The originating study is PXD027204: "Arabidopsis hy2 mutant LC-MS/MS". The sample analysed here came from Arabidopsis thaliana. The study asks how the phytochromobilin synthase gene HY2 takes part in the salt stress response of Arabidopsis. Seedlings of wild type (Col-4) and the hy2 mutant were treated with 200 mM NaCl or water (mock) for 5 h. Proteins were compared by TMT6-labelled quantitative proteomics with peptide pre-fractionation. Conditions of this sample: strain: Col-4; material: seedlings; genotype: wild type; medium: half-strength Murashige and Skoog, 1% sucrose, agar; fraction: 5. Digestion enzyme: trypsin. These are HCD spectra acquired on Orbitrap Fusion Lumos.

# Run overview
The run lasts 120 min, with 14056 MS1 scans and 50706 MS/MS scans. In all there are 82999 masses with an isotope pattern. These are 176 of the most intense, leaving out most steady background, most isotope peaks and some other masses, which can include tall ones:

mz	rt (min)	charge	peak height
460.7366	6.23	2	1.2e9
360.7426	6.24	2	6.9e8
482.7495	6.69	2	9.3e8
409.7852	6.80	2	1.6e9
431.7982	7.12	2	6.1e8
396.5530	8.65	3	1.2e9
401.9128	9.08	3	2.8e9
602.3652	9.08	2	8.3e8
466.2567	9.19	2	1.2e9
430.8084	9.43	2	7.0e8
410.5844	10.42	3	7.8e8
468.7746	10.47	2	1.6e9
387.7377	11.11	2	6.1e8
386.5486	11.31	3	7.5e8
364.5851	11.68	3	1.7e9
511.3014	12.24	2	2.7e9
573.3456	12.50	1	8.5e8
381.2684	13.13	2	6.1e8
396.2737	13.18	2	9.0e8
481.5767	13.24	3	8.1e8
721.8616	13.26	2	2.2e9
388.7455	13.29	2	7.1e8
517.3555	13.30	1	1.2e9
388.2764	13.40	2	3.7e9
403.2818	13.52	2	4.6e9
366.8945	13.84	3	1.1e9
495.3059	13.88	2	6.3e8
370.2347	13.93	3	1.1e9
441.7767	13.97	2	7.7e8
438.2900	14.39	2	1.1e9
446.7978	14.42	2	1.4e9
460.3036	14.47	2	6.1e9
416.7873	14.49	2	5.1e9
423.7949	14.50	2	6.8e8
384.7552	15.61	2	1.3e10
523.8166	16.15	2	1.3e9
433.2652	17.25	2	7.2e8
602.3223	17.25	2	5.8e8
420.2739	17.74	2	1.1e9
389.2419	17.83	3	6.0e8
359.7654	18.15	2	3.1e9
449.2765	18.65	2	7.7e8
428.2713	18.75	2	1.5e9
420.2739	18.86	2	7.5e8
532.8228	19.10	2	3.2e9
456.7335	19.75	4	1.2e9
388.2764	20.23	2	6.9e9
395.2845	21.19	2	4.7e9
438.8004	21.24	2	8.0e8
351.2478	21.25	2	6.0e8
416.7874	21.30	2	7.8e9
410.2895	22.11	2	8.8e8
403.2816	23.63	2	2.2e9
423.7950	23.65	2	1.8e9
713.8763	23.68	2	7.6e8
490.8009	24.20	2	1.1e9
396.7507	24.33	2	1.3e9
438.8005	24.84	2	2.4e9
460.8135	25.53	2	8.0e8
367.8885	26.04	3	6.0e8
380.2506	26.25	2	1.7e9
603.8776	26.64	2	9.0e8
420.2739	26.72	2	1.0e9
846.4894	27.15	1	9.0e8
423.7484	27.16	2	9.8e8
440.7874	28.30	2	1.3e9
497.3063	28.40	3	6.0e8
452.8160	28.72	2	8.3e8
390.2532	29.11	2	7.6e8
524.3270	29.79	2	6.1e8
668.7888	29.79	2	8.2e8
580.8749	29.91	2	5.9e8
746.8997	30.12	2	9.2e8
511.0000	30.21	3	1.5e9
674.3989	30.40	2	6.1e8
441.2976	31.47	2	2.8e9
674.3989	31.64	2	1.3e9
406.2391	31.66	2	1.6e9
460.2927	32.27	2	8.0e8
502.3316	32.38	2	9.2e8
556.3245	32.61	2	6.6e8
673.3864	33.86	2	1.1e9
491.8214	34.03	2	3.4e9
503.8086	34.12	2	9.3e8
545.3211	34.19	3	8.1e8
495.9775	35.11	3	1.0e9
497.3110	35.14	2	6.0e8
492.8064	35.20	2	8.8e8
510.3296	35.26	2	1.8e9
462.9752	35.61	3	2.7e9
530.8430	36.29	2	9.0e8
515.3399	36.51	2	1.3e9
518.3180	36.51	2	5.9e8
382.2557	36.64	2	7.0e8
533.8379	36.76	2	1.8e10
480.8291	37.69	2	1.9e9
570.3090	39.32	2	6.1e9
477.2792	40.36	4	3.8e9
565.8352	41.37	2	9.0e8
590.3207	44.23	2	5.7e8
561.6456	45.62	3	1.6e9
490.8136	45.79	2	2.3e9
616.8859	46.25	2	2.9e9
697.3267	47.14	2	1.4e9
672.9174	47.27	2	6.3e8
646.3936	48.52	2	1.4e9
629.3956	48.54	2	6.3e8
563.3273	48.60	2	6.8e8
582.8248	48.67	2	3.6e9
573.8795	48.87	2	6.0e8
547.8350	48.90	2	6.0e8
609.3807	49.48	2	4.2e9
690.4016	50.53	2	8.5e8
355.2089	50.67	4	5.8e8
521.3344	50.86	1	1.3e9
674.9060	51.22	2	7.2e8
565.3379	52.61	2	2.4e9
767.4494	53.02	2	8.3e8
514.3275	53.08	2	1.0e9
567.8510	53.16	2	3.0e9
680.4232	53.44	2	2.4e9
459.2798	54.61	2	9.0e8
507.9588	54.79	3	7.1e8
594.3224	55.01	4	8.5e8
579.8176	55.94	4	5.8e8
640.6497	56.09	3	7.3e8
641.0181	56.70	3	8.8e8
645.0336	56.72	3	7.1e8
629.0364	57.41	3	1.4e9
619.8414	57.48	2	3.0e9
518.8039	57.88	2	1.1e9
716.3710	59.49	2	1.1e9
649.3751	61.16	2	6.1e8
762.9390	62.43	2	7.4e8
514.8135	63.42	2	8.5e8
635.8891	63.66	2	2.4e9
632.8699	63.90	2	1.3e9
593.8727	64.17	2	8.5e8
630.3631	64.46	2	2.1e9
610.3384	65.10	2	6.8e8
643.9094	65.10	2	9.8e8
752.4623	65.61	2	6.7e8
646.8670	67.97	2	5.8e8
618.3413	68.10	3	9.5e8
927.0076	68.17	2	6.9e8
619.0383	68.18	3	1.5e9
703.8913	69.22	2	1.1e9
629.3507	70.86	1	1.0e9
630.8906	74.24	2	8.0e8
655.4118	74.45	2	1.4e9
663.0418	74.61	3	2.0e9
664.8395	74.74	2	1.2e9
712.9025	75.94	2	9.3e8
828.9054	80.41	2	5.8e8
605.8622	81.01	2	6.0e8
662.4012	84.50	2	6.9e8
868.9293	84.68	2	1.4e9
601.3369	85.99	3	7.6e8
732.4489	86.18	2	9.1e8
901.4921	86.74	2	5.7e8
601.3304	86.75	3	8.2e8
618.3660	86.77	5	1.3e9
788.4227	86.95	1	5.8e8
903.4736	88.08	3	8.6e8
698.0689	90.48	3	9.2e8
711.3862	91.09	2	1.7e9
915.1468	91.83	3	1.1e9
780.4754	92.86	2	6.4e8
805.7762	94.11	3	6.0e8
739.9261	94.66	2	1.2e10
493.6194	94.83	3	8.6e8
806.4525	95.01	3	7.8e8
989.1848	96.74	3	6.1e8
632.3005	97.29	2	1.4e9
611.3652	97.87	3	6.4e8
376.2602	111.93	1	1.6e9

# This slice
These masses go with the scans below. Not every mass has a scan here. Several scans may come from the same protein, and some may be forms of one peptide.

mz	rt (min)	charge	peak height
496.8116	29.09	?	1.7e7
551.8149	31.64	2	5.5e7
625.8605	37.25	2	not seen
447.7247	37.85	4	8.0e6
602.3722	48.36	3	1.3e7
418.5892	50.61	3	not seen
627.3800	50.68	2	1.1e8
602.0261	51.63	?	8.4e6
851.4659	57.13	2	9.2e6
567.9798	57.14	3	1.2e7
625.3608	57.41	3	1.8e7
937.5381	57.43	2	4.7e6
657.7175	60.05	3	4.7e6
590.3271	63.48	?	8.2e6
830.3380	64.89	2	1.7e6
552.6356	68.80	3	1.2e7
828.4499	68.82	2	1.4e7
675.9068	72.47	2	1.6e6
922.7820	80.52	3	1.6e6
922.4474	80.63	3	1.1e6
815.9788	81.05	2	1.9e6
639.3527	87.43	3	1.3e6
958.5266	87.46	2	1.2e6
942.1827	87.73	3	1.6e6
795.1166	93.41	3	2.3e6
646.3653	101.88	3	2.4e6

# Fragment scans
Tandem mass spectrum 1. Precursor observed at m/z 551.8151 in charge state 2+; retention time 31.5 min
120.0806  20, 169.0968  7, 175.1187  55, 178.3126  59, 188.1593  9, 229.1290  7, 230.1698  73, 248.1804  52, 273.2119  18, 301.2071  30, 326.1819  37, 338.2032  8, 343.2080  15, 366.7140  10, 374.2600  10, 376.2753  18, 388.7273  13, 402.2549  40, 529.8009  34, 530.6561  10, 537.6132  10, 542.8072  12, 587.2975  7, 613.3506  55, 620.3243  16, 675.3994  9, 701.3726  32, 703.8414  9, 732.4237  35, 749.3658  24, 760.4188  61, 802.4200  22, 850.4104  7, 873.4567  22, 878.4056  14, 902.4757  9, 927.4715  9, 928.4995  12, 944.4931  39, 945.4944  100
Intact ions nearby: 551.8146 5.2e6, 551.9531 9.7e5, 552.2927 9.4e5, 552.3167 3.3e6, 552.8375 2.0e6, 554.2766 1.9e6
Best hit: [TMT6plex]-ATPNFPAR, 99%
Protein: Zeaxanthin epoxidase, chloroplastic (ZEP, Q9FGC7)
Annotation: 175.1187 y1 | 343.2080 y3 | 701.3726 y6 | 802.4200 y7 | 301.2071 b1 | 402.2549 b2 | 613.3506 b4 | 760.4188 b5 | 928.4995 b7 | 229.1290 y2-NH3 | 326.1819 y3-NH3 | 587.2975 y5-NH3 | 273.2119 a1 | 374.2600 a2 | 732.4237 a5 | 542.8072 prec-H2O²⁺ | 169.0968 int(PA) | 120.0806 imm F | 230.1698 cleaved tag

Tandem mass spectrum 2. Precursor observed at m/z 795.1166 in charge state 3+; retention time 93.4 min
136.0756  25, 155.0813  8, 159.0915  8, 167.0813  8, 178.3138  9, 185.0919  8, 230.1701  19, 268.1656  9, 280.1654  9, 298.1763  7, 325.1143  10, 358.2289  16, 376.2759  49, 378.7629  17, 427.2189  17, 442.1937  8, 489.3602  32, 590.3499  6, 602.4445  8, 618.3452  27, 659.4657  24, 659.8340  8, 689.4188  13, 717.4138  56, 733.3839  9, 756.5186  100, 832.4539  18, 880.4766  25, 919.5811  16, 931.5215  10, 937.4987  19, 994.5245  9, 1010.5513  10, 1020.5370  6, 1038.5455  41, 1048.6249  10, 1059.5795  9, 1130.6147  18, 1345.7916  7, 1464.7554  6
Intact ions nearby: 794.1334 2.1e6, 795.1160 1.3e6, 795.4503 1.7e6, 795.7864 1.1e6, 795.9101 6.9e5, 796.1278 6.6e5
Best hit: [TMT6plex]-GAPYVYGTPSLEYPGLIK[TMT6plex], 99%
Protein: Probable sarcosine oxidase (At2g24580, Q9SJA7)
Annotation: 376.2759 y1 | 489.3602 y2 | 602.4445 y3 | 659.4657 y4 | 756.5186 y5 | 378.7629 y5²⁺ | 919.5811 y6 | 1048.6249 y7 | 1345.7916 y10 | 358.2289 b2 | 618.3452 b4 | 717.4138 b5 | 880.4766 b6 | 937.4987 b7 | 1038.5455 b8 | 1464.7554 b12 | 1020.5370 b8-H2O | 590.3499 a4 | 689.4188 a5 | 1010.5513 a8 | 155.0813 int(PG) | 167.0813 int(PS-H2O) | 185.0919 int(PS) | 268.1656 int(PGL) | 280.1654 int(PSL-H2O) | 298.1763 int(PSL) | 427.2189 int(PSLE) | 136.0756 imm Y | 230.1701 cleaved tag

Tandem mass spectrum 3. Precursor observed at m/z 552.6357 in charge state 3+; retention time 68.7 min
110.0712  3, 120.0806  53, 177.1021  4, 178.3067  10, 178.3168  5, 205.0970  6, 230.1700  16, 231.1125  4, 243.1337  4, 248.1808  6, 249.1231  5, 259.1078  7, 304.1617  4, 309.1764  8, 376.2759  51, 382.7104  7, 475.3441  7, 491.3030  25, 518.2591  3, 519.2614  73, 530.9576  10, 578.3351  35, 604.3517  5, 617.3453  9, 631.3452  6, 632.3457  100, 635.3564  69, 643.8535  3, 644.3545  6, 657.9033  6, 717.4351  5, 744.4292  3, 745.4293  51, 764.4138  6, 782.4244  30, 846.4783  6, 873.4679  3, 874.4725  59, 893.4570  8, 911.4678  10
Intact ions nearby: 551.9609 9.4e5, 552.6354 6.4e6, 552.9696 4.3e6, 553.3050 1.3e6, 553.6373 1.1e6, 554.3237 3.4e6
Best hit: [TMT6plex]-SSDIIEFGSDK[TMT6plex], 99%
Protein: Zeaxanthin epoxidase, chloroplastic (ZEP, Q9FGC7)
Annotation: 376.2759 y1 | 491.3030 y2 | 578.3351 y3 | 635.3564 y4 | 782.4244 y5 | 911.4678 y6 | 519.2614 b3 | 632.3457 b4 | 745.4293 b5 | 874.4725 b6 | 617.3453 y4-H2O | 309.1764 y4-H2O²⁺ | 764.4138 y5-H2O | 382.7104 y5-H2O²⁺ | 893.4570 y6-H2O | 604.3517 a4 | 717.4351 a5 | 846.4783 a6 | 177.1021 int(FG-CO) | 205.0970 int(FG) | 243.1337 int(IE) | 120.0806 imm F | 230.1700 cleaved tag

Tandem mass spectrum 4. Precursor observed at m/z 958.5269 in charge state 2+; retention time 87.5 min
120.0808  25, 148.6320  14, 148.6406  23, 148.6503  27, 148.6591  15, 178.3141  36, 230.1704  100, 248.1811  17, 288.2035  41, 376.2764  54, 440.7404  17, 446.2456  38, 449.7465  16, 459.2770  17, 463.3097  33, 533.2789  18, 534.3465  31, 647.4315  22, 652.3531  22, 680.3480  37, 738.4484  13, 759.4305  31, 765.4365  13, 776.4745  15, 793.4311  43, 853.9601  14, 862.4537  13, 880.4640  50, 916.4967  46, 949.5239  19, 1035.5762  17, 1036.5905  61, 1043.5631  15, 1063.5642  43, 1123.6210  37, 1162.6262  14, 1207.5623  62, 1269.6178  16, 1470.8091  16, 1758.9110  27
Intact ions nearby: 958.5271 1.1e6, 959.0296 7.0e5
Best hit: [TMT6plex]-TDSFLSPYEIASK[TMT6plex], 99%
Protein: Indole glucosinolate O-methyltransferase 1 (IGMT1, Q9LPU5)
Annotation: 376.2764 y1 | 463.3097 y2 | 534.3465 y3 | 647.4315 y4 | 776.4745 y5 | 1036.5905 y7 | 1123.6210 y8 | 1470.8091 y11 | 446.2456 b2 | 533.2789 b3 | 680.3480 b4 | 793.4311 b5 | 880.4640 b6 | 1269.6178 b9 | 862.4537 b6-H2O | 652.3531 a4 | 765.4365 a5 | 949.5239 prec-H2O²⁺ | 120.0808 imm F | 230.1704 cleaved tag
Another precursor seems to contribute: [TMT6plex]-AGTPTTTGFVMNMQPSEAEAGYDLR (3+, m/z 958.46): 288.2035 y2 | 459.2770 b3 | 916.4967 b8 | 1063.5642 b9 | 1162.6262 b10 | 1207.5623 y11

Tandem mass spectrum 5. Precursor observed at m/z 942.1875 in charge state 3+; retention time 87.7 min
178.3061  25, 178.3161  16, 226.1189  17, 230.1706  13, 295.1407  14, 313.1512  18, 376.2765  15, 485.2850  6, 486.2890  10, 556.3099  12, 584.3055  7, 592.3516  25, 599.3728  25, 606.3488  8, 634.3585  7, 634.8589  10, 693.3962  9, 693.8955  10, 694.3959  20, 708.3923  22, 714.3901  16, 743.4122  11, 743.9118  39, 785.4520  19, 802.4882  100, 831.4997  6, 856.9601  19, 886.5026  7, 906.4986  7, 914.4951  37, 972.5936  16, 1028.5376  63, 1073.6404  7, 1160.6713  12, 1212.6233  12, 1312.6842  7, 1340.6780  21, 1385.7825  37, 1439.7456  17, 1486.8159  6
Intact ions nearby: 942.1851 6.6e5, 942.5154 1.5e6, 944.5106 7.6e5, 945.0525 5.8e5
Best hit: [TMT6plex]-AGQLWENPSQVPQSTGLPISEK[TMT6plex], 90%
Protein: Transcription initiation factor TFIID subunit 4b (TAF4B, F4K4L7)
Annotation: 376.2765 y1 | 592.3516 y3 | 802.4882 y5 | 972.5936 y7 | 1073.6404 y8 | 1160.6713 y9 | 1385.7825 y11 | 693.3962 y11²⁺ | 486.2890 b3 | 599.3728 b4 | 785.4520 b5 | 914.4951 b6 | 1028.5376 b7 | 1212.6233 b9 | 1340.6780 b10 | 1439.7456 b11 | 886.5026 a6 | 1312.6842 a10 | 226.1189 int(PQ) | 295.1407 int(PSQ-H2O) | 313.1512 int(PSQ) | 584.3055 int(PQSTGL) | 230.1706 cleaved tag | 693.8955 y11²⁺ isotope

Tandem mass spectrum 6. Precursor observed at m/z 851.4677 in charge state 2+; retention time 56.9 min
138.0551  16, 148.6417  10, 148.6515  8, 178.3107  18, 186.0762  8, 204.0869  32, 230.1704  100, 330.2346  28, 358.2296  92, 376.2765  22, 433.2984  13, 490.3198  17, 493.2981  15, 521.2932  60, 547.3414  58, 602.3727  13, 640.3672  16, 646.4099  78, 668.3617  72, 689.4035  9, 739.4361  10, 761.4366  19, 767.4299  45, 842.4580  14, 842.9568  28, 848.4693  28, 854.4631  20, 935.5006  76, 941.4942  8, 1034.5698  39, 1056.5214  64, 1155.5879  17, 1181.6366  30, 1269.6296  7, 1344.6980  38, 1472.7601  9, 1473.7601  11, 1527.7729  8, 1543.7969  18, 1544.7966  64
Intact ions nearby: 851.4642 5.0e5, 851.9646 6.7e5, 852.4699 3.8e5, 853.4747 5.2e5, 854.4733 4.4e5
Best hit: [TMT6plex]-QYFVSSDVGGGK[TMT6plex], 99%
Protein: Zeaxanthin epoxidase, chloroplastic (ZEP, Q9FGC7)
Annotation: 376.2765 y1 | 433.2984 y2 | 490.3198 y3 | 547.3414 y4 | 646.4099 y5 | 761.4366 y6 | 848.4693 y7 | 935.5006 y8 | 1034.5698 y9 | 1181.6366 y10 | 1344.6980 y11 | 358.2296 b1 | 521.2932 b2 | 668.3617 b3 | 767.4299 b4 | 854.4631 b5 | 941.4942 b6 | 1056.5214 b7 | 1155.5879 b8 | 1269.6296 b10 | 330.2346 a1 | 493.2981 a2 | 640.3672 a3 | 739.4361 a4 | 842.4580 prec-H2O²⁺ | 842.9568 prec-NH3²⁺ | 230.1704 cleaved tag

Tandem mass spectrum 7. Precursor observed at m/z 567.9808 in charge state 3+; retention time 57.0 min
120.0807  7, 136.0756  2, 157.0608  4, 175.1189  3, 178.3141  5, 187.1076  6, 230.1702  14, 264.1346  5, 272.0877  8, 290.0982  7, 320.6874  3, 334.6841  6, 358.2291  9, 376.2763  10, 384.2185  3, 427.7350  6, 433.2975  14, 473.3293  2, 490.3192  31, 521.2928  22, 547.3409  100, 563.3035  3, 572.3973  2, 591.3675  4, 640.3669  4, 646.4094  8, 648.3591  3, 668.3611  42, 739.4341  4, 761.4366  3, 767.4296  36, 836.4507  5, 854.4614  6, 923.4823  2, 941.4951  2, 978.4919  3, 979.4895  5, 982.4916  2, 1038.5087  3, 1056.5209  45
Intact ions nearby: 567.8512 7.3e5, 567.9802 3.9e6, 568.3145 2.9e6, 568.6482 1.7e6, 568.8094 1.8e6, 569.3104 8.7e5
Same neutral mass as scan 6, in a different charge state and at about the same time. Shared peaks include that scan's b6, b7, y1, y2, y3, y4, y5 and y6.
Best hit: [TMT6plex]-QYFVSSDVGGGK[TMT6plex], 99%
Protein: Zeaxanthin epoxidase, chloroplastic (ZEP, Q9FGC7)
Annotation: 376.2763 y1 | 433.2975 y2 | 490.3192 y3 | 547.3409 y4 | 646.4094 y5 | 761.4366 y6 | 358.2291 b1 | 521.2928 b2 | 668.3611 b3 | 767.4296 b4 | 854.4614 b5 | 941.4951 b6 | 1056.5209 b7 | 836.4507 b5-H2O | 923.4823 b6-H2O | 1038.5087 b7-H2O | 640.3669 a3 | 739.4341 a4 | 187.1076 int(VS) | 272.0877 int(SSD-H2O) | 290.0982 int(SSD) | 120.0807 imm F | 136.0756 imm Y | 230.1702 cleaved tag

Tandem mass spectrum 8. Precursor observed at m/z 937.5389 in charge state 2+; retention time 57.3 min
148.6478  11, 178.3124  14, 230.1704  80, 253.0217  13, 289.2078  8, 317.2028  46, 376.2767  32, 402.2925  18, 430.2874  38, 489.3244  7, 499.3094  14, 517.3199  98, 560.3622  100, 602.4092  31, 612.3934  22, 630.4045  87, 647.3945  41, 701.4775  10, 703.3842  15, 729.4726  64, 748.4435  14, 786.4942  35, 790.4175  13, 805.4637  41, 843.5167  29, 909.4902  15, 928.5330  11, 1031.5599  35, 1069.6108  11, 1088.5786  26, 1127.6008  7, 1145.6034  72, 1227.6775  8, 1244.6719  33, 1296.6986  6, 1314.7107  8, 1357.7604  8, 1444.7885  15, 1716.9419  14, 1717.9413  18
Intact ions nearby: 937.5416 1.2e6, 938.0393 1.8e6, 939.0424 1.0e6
Best hit: [TMT6plex]-SISIVGGPEGTSPSK[TMT6plex], 99%
Protein: PITH domain-containing protein (At2g25950, A0A178VUE6)
Annotation: 376.2767 y1 | 560.3622 y3 | 647.3945 y4 | 748.4435 y5 | 805.4637 y6 | 1031.5599 y8 | 1088.5786 y9 | 1145.6034 y10 | 1244.6719 y11 | 1357.7604 y12 | 1444.7885 y13 | 317.2028 b1 | 430.2874 b2 | 517.3199 b3 | 630.4045 b4 | 729.4726 b5 | 786.4942 b6 | 843.5167 b7 | 1069.6108 b9 | 1227.6775 b11 | 1314.7107 b12 | 1127.6008 y10-H2O | 499.3094 b3-H2O | 612.3934 b4-H2O | 1296.6986 b12-H2O | 289.2078 a1 | 402.2925 a2 | 489.3244 a3 | 602.4092 a4 | 701.4775 a5 | 928.5330 prec-H2O²⁺ | 230.1704 cleaved tag

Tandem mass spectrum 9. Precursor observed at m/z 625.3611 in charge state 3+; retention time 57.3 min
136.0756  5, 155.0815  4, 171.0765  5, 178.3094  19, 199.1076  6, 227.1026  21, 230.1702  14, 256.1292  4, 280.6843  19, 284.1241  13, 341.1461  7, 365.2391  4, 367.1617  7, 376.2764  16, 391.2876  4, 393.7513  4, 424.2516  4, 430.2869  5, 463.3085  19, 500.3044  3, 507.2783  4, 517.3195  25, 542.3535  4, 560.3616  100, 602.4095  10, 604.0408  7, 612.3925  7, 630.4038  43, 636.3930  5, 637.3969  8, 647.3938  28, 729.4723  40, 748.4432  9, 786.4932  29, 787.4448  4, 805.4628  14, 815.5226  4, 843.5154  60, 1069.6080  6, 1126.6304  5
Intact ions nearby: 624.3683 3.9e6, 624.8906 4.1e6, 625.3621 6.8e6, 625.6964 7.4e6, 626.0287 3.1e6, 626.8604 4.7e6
The same neutral mass as scan 8, in a different charge state and at about the same time. The peaks in common include scan 8's b6, b7, b9, y1, y3, y4, y5 and y6.
Best hit: [TMT6plex]-SISIVGGPEGTSPSK[TMT6plex], 99%
Protein: PITH domain-containing protein (At2g25950, A0A178VUE6)
Annotation: 376.2764 y1 | 463.3085 y2 | 560.3616 y3 | 280.6843 y3²⁺ | 647.3938 y4 | 748.4432 y5 | 805.4628 y6 | 430.2869 b2 | 517.3195 b3 | 630.4038 b4 | 729.4723 b5 | 786.4932 b6 | 843.5154 b7 | 1069.6080 b9 | 1126.6304 b10 | 542.3535 y3-H2O | 787.4448 y6-H2O | 507.2783 y8-H2O²⁺ | 612.3925 b4-H2O | 602.4095 a4 | 815.5226 a7 | 155.0815 int(GP) | 199.1076 int(PE-CO) | 227.1026 int(PE) | 284.1241 int(GPE) | 341.1461 int(GGPE) | 230.1702 cleaved tag

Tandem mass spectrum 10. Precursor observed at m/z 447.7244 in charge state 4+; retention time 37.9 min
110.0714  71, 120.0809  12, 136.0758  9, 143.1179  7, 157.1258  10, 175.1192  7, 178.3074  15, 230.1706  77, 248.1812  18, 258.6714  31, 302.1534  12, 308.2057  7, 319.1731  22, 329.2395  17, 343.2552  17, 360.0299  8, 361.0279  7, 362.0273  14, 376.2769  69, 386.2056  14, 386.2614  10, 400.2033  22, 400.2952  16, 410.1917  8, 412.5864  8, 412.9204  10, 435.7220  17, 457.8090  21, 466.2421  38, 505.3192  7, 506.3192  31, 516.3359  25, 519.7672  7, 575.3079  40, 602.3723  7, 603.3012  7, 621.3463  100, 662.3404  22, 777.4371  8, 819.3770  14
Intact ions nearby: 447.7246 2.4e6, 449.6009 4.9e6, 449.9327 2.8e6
Best hit: [TMT6plex]-VMDSHAVSEHFSGR, 99%
Protein: Probable sarcosine oxidase (At2g24580, Q9SJA7)
Annotation: 175.1192 y1 | 319.1731 y3 | 466.2421 y4 | 603.3012 y5 | 302.1534 y5²⁺ | 819.3770 y7 | 410.1917 y7²⁺ | 329.2395 b1 | 575.3079 b3 | 662.3404 b4 | 400.2033 b5²⁺ | 435.7220 b6²⁺ | 519.7672 b8-H2O²⁺ | 110.0714 imm H | 120.0809 imm F | 230.1706 cleaved tag

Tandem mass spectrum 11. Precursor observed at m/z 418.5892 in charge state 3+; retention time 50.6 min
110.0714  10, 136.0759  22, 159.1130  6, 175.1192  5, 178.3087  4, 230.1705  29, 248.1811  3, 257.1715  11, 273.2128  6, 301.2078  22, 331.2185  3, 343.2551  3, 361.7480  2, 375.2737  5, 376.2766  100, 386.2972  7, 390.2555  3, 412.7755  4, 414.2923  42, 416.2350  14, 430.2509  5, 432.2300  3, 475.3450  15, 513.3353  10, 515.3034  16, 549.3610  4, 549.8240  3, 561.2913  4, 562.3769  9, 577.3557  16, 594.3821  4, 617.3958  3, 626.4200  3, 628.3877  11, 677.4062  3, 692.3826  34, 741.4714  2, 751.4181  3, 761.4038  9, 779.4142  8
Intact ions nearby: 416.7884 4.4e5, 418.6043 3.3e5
Best hit: [TMT6plex]-ALYDSVK[TMT6plex], 98%
Protein: ATP phosphoribosyltransferase 1, chloroplastic (HISN1A, Q9S762)
Annotation: 376.2766 y1 | 475.3450 y2 | 562.3769 y3 | 677.4062 y4 | 301.2078 b1 | 414.2923 b2 | 577.3557 b3 | 692.3826 b4 | 779.4142 b5 | 761.4038 b5-H2O | 273.2128 a1 | 386.2972 a2 | 549.3610 a3 | 751.4181 a5 | 136.0759 imm Y | 230.1705 cleaved tag

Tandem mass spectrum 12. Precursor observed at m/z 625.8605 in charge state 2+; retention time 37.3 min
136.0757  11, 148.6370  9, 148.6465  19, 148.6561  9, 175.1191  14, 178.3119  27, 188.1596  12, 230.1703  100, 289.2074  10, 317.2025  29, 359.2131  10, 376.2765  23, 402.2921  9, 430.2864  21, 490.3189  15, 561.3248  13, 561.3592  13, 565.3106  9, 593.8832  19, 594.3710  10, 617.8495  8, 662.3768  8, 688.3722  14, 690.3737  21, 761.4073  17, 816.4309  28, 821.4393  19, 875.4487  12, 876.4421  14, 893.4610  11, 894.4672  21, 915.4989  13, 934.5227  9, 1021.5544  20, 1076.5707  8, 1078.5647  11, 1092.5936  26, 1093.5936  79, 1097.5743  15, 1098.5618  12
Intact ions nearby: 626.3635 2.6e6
Best hit: [TMT6plex]-SLMEANK[TMT6plex], 90%
Protein: N-terminal acetyltransferase A complex auxiliary subunit NAA15 (NAA15, Q8VZM1)
Annotation: 376.2765 y1 | 490.3189 y2 | 561.3592 y3 | 821.4393 y5 | 934.5227 y6 | 317.2025 b1 | 430.2864 b2 | 561.3248 b3 | 690.3737 b4 | 761.4073 b5 | 875.4487 b6 | 289.2074 a1 | 402.2921 a2 | 662.3768 a4 | 230.1703 cleaved tag

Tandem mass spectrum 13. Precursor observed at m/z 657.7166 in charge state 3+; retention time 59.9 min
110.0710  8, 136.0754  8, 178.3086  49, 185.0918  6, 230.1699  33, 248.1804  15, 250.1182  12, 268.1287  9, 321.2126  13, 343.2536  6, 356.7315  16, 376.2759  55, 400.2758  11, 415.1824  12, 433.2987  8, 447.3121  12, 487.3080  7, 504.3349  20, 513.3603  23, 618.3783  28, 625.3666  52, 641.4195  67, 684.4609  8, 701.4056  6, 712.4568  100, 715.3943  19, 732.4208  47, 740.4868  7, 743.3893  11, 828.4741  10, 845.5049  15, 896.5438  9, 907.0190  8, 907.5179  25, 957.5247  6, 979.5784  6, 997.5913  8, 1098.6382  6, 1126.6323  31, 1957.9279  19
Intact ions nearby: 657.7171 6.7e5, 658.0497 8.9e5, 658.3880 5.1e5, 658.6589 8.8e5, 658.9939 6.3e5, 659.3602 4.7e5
Best hit: [TMT6plex]-IGIQAPSTEINNQK[TMT6plex], 99%
Protein: Transcription initiation factor TFIID subunit 4b (TAF4B, F4K4L7)
Annotation: 376.2759 y1 | 504.3349 y2 | 618.3783 y3 | 732.4208 y4 | 845.5049 y5 | 343.2536 b1 | 400.2758 b2 | 513.3603 b3 | 641.4195 b4 | 712.4568 b5 | 896.5438 b7 | 997.5913 b8 | 1126.6323 b9 | 487.3080 y2-NH3 | 715.3943 y4-NH3 | 828.4741 y5-NH3 | 957.5247 y6-NH3 | 979.5784 b8-H2O | 684.4609 a5 | 1098.6382 a9 | 185.0918 int(PS) | 415.1824 int(PSTE) | 230.1699 cleaved tag

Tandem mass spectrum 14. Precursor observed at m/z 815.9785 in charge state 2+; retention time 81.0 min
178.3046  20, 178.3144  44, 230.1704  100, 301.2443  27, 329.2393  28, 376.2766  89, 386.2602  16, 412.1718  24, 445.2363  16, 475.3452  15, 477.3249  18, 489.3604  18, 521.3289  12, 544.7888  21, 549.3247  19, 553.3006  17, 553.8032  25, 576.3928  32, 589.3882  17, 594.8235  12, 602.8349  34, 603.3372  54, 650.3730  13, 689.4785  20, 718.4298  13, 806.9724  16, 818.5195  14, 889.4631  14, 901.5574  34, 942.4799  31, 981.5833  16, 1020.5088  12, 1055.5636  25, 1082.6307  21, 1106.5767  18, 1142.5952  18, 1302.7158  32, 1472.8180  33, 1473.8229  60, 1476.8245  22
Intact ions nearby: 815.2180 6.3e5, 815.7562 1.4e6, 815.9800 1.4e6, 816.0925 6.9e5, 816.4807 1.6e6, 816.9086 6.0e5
Best hit: [TMT6plex]-VGYTYELSLK[TMT6plex], 99%
Protein: Activator of Hsp90 ATPase AHSA1-like N-terminal domain-containing protein (At5g58110, A0A178UFG4)
Annotation: 376.2766 y1 | 489.3604 y2 | 576.3928 y3 | 689.4785 y4 | 818.5195 y5 | 981.5833 y6 | 1082.6307 y7 | 1302.7158 y9 | 329.2393 b1 | 386.2602 b2 | 549.3247 b3 | 650.3730 b4 | 942.4799 b6 | 1055.5636 b7 | 1142.5952 b8 | 301.2443 a1 | 521.3289 a3 | 806.9724 prec-H2O²⁺ | 230.1704 cleaved tag

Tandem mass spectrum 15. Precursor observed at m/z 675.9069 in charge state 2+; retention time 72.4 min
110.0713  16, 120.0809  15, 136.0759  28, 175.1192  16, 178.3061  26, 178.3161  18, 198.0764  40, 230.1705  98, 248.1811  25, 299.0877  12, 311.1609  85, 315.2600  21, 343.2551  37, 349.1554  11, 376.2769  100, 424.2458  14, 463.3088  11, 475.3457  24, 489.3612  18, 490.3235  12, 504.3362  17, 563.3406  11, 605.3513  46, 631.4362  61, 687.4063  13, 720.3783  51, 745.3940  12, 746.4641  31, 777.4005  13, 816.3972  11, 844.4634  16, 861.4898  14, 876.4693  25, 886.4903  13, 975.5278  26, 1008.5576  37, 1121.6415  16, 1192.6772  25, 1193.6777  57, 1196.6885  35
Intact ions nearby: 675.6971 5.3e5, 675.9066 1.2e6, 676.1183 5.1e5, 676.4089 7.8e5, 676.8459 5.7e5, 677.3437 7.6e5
Best hit: [TMT6plex]-LFDDGVVK[TMT6plex], 98%
Protein: Aldo-keto reductase family 4 member C11 (AKR4C11, Q9M338)
Annotation: 376.2769 y1 | 475.3457 y2 | 631.4362 y4 | 746.4641 y5 | 861.4898 y6 | 1008.5576 y7 | 343.2551 b1 | 490.3235 b2 | 605.3513 b3 | 720.3783 b4 | 777.4005 b5 | 876.4693 b6 | 844.4634 y6-NH3 | 315.2600 a1 | 120.0809 imm F | 230.1705 cleaved tag

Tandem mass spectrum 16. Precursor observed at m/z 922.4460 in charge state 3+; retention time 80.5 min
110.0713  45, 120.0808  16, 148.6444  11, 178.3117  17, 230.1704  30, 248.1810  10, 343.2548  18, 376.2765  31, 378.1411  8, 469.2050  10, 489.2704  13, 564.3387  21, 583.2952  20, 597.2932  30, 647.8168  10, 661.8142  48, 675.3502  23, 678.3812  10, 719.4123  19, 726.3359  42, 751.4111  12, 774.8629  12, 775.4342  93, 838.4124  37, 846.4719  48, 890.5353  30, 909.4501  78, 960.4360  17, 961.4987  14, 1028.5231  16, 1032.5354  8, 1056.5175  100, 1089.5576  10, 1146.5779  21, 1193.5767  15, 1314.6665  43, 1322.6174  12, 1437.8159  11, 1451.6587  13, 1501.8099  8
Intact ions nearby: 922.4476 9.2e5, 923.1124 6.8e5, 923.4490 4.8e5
Best hit: [TMT6plex]-MQWYAFHEEPAGGADAPNGMK[TMT6plex], 99%
Protein: Zeaxanthin epoxidase, chloroplastic (ZEP, Q9FGC7)
Annotation: 376.2765 y1 | 564.3387 y3 | 678.3812 y4 | 775.4342 y5 | 846.4719 y6 | 961.4987 y7 | 1032.5354 y8 | 1089.5576 y9 | 1146.5779 y10 | 1314.6665 y12 | 489.2704 b2 | 675.3502 b3 | 838.4124 b4 | 909.4501 b5 | 1056.5175 b6 | 1193.5767 b7 | 597.2932 b7²⁺ | 1322.6174 b8 | 661.8142 b8²⁺ | 1451.6587 b9 | 726.3359 b9²⁺ | 774.8629 b10²⁺ | 960.4360 b15²⁺ | 1028.5231 a6 | 469.2050 int(PAGGAD) | 110.0713 imm H | 120.0808 imm F | 230.1704 cleaved tag

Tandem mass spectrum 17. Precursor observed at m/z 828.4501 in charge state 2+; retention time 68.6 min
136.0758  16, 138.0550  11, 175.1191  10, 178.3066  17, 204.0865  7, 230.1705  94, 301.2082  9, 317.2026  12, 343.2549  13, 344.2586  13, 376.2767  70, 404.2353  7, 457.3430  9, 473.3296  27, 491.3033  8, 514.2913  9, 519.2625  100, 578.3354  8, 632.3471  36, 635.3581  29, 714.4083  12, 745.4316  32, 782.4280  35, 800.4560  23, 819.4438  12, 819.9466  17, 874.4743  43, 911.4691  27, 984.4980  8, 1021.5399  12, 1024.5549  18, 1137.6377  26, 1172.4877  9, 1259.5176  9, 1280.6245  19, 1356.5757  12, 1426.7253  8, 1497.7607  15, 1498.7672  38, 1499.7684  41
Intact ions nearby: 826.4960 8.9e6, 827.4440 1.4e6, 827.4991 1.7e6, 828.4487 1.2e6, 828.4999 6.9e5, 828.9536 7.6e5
Same neutral mass as scan 3, in a different charge state and at about the same time. Shared peaks include that scan's b5, b6, y1, y2, y3, y4, y5 and y6.
Best hit: [TMT6plex]-SSDIIEFGSDK[TMT6plex], 99%
Protein: Zeaxanthin epoxidase, chloroplastic (ZEP, Q9FGC7)
Annotation: 376.2767 y1 | 491.3033 y2 | 578.3354 y3 | 635.3581 y4 | 782.4280 y5 | 911.4691 y6 | 1024.5549 y7 | 1137.6377 y8 | 317.2026 b1 | 404.2353 b2 | 519.2625 b3 | 632.3471 b4 | 745.4316 b5 | 874.4743 b6 | 1021.5399 b7 | 1280.6245 b10 | 819.4438 prec-H2O²⁺ | 230.1705 cleaved tag | 819.9466 prec-H2O²⁺ isotope

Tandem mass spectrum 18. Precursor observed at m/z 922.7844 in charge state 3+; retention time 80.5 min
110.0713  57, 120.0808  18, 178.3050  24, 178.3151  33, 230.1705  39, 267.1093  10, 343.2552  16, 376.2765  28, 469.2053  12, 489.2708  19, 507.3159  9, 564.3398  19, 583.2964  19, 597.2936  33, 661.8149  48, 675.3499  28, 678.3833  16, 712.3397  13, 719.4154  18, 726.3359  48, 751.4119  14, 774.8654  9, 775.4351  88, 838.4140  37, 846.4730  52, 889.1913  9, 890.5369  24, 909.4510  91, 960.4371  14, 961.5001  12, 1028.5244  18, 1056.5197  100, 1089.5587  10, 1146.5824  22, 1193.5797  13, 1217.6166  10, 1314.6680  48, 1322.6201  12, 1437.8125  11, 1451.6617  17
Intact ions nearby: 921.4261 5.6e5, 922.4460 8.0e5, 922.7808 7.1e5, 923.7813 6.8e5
Best hit: [TMT6plex]-MQWYAFHEEPAGGADAPNGMK[TMT6plex] picked at isotope +1, 99%
Protein: Zeaxanthin epoxidase, chloroplastic (ZEP, Q9FGC7)
Annotation: 376.2765 y1 | 507.3159 y2 | 564.3398 y3 | 678.3833 y4 | 775.4351 y5 | 846.4730 y6 | 961.5001 y7 | 1089.5587 y9 | 1146.5824 y10 | 1217.6166 y11 | 1314.6680 y12 | 489.2708 b2 | 675.3499 b3 | 838.4140 b4 | 909.4510 b5 | 1056.5197 b6 | 1193.5797 b7 | 597.2936 b7²⁺ | 1322.6201 b8 | 661.8149 b8²⁺ | 1451.6617 b9 | 726.3359 b9²⁺ | 774.8654 b10²⁺ | 960.4371 b15²⁺ | 1028.5244 a6 | 267.1093 int(HE) | 469.2053 int(PAGGAD) | 110.0713 imm H | 120.0808 imm F | 230.1705 cleaved tag

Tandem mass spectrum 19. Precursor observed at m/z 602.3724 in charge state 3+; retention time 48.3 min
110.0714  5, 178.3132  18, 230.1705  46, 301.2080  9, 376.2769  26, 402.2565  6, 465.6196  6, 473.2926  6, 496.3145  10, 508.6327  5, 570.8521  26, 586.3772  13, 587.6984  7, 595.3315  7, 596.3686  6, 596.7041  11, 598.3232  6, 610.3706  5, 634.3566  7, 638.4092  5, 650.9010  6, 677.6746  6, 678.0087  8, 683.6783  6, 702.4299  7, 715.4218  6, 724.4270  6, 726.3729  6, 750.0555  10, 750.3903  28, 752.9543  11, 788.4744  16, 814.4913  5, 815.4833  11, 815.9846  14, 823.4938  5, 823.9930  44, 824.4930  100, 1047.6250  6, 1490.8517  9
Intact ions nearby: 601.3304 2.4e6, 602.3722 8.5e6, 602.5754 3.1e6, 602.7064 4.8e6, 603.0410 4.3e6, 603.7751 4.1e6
Best hit: [TMT6plex]-ATALVEK[TMT6plex]EEK[TMT6plex], 99%
Protein: Zeaxanthin epoxidase, chloroplastic (ZEP, Q9FGC7)
Annotation: 376.2769 y1 | 634.3566 y3 | 496.3145 y4²⁺ | 610.3706 y6²⁺ | 702.4299 y8²⁺ | 752.9543 y9²⁺ | 301.2080 b1 | 402.2565 b2 | 473.2926 b3 | 586.3772 b4 | 814.4913 b6 | 650.9010 b8²⁺ | 715.4218 b9²⁺ | 596.3686 prec-H2O³⁺ | 230.1705 cleaved tag | 596.7041 prec-H2O³⁺ isotope

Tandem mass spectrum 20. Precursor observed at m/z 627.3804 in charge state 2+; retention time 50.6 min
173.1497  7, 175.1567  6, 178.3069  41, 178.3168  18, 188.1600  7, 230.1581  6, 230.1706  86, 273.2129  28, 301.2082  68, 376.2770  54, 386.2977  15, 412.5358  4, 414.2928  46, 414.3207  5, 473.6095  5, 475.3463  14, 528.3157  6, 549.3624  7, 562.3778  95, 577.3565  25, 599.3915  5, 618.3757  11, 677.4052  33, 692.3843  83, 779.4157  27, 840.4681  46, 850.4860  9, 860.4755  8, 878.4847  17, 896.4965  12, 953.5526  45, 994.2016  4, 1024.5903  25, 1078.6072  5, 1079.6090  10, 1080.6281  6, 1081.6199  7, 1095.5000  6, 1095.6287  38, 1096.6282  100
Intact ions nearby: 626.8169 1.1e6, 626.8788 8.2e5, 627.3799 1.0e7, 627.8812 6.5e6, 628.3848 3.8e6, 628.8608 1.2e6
Same neutral mass as scan 11, in a different charge state and at about the same time. Recurring here: scan 11's b2, b3, b4, b5, y1, y2, y3 and y4.
Best hit: [TMT6plex]-ALYDSVK[TMT6plex], 99%
Protein: ATP phosphoribosyltransferase 1, chloroplastic (HISN1A, Q9S762)
Annotation: 376.2770 y1 | 475.3463 y2 | 562.3778 y3 | 677.4052 y4 | 840.4681 y5 | 953.5526 y6 | 301.2082 b1 | 414.2928 b2 | 577.3565 b3 | 692.3843 b4 | 779.4157 b5 | 878.4847 b6 | 860.4755 b6-H2O | 273.2129 a1 | 386.2977 a2 | 549.3624 a3 | 850.4860 a6 | 618.3757 prec-H2O²⁺ | 230.1706 cleaved tag

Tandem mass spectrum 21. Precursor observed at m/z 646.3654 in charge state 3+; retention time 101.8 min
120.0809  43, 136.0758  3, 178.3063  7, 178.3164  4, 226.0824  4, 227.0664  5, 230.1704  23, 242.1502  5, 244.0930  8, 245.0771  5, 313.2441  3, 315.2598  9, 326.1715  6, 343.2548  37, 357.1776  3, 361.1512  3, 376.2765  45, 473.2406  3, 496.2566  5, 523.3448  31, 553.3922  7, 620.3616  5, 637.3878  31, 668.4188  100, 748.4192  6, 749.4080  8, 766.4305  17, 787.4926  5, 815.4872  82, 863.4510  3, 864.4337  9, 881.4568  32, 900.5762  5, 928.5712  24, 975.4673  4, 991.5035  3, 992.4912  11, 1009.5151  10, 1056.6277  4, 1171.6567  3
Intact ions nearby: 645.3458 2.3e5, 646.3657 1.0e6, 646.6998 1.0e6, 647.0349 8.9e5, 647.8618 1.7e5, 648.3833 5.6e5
Best hit: [TMT6plex]-IPLDFLQDENFK[TMT6plex], 99%
Protein: N-terminal acetyltransferase A complex auxiliary subunit NAA15 (NAA15, Q8VZM1)
Annotation: 376.2765 y1 | 523.3448 y2 | 637.3878 y3 | 766.4305 y4 | 881.4568 y5 | 1009.5151 y6 | 343.2548 b1 | 553.3922 b3 | 668.4188 b4 | 815.4872 b5 | 928.5712 b6 | 1056.6277 b7 | 1171.6567 b8 | 620.3616 y3-NH3 | 748.4192 y4-H2O | 863.4510 y5-H2O | 864.4337 y5-NH3 | 991.5035 y6-H2O | 992.4912 y6-NH3 | 496.2566 y6-H2O²⁺ | 315.2598 a1 | 787.4926 a5 | 900.5762 a6 | 227.0664 int(DE-H2O) | 242.1502 int(LQ) | 244.0930 int(QD) | 245.0771 int(DE) | 326.1715 int(PLD) | 357.1776 int(LQD) | 473.2406 int(PLDF) | 120.0809 imm F | 230.1704 cleaved tag

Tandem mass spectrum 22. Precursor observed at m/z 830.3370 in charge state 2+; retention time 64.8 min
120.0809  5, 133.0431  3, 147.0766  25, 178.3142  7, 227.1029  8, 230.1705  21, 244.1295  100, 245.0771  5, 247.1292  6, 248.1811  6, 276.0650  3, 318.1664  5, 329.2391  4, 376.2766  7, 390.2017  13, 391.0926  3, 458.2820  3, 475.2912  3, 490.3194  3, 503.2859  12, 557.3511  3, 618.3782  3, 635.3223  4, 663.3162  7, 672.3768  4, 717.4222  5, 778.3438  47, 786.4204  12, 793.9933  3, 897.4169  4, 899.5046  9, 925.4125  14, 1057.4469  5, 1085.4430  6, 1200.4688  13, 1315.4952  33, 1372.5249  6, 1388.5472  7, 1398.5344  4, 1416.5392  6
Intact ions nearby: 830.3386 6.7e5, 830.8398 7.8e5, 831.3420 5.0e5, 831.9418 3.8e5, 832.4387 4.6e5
Best hit: [TMT6plex]-C[Carbamidomethyl]LC[Carbamidomethyl]DFC[Carbamidomethyl]DDTPQ, 99%
Protein: Defensin-like protein 195 (ATTI1, Q42328)
Annotation: 147.0766 y1 | 244.1295 y2 | 390.2017 b1 | 503.2859 b2 | 663.3162 b3 | 778.3438 b4 | 925.4125 b5 | 1085.4430 b6 | 1200.4688 b7 | 1315.4952 b8 | 1416.5392 b9 | 227.1029 y2-NH3 | 1398.5344 b9-H2O | 475.2912 a2 | 635.3223 a3 | 897.4169 a5 | 1057.4469 a6 | 1388.5472 a9 | 276.0650 int(C[Carbamidomethyl]D) | 391.0926 int(C[Carbamidomethyl]DD) | 120.0809 imm F | 133.0431 imm C(cam) | 230.1705 cleaved tag

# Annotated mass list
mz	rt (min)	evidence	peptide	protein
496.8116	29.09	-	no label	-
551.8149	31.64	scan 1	[TMT6plex]-ATPNFPAR	ZEP
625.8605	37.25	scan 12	[TMT6plex]-SLMEANK[TMT6plex]	NAA15
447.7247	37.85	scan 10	[TMT6plex]-VMDSHAVSEHFSGR	At2g24580
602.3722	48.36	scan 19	[TMT6plex]-ATALVEK[TMT6plex]EEK[TMT6plex]	ZEP
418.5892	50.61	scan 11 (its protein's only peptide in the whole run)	[TMT6plex]-ALYDSVK[TMT6plex]	HISN1A (rests on one peptide)
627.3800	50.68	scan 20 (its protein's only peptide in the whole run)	[TMT6plex]-ALYDSVK[TMT6plex]	HISN1A (rests on one peptide)
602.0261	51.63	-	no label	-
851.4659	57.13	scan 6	[TMT6plex]-QYFVSSDVGGGK[TMT6plex]	ZEP
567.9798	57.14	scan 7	[TMT6plex]-QYFVSSDVGGGK[TMT6plex]	ZEP
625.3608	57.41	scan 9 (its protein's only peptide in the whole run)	[TMT6plex]-SISIVGGPEGTSPSK[TMT6plex]	PITH domain-containing protein (A0A178VUE6) (rests on one peptide)
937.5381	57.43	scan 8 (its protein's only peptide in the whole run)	[TMT6plex]-SISIVGGPEGTSPSK[TMT6plex]	PITH domain-containing protein (A0A178VUE6) (rests on one peptide)
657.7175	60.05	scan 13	[TMT6plex]-IGIQAPSTEINNQK[TMT6plex]	TAF4B
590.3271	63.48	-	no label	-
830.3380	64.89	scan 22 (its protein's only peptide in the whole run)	[TMT6plex]-C[Carbamidomethyl]LC[Carbamidomethyl]DFC[Carbamidomethyl]DDTPQ	ATTI1 (rests on one peptide)
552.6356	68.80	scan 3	[TMT6plex]-SSDIIEFGSDK[TMT6plex]	ZEP
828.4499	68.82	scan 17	[TMT6plex]-SSDIIEFGSDK[TMT6plex]	ZEP
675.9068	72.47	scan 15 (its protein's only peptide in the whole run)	[TMT6plex]-LFDDGVVK[TMT6plex]	AKR4C11 (rests on one peptide)
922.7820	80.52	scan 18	[TMT6plex]-MQWYAFHEEPAGGADAPNGMK[TMT6plex] picked at isotope +1	ZEP
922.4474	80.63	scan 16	[TMT6plex]-MQWYAFHEEPAGGADAPNGMK[TMT6plex]	ZEP
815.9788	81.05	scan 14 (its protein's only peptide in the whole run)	[TMT6plex]-VGYTYELSLK[TMT6plex]	Activator of Hsp90 ATPase AHSA1-like N-terminal domain-containing protein (A0A178UFG4) (rests on one peptide)
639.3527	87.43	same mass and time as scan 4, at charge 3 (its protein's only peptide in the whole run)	[TMT6plex]-TDSFLSPYEIASK[TMT6plex]	IGMT1 (rests on one peptide)
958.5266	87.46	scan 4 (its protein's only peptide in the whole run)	[TMT6plex]-TDSFLSPYEIASK[TMT6plex]	IGMT1 (rests on one peptide)
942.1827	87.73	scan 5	[TMT6plex]-AGQLWENPSQVPQSTGLPISEK[TMT6plex]	TAF4B
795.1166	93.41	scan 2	[TMT6plex]-GAPYVYGTPSLEYPGLIK[TMT6plex]	At2g24580
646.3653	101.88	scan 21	[TMT6plex]-IPLDFLQDENFK[TMT6plex]	NAA15

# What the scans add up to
- Scans 1, 3, 6, 7, 16, 17, 18 and 19: 5 peptides of Zeaxanthin epoxidase, chloroplastic (ZEP, Q9FGC7). These scans cover residues 61-70, 291-323, 617-624 and 627-637 of its 667 residues.
- Scans 2 and 10: 2 peptides of Probable sarcosine oxidase (At2g24580, Q9SJA7). These scans cover residues 120-133 and 260-277 of its 416 residues.
- Scans 5 and 13: 2 peptides of Transcription initiation factor TFIID subunit 4b (TAF4B, F4K4L7). These scans cover residues 118-139 and 259-272 of its 852 residues.
- Scans 12 and 21: 2 peptides of N-terminal acetyltransferase A complex auxiliary subunit NAA15 (NAA15, Q8VZM1). These scans cover residues 304-315 and 747-753 of its 897 residues.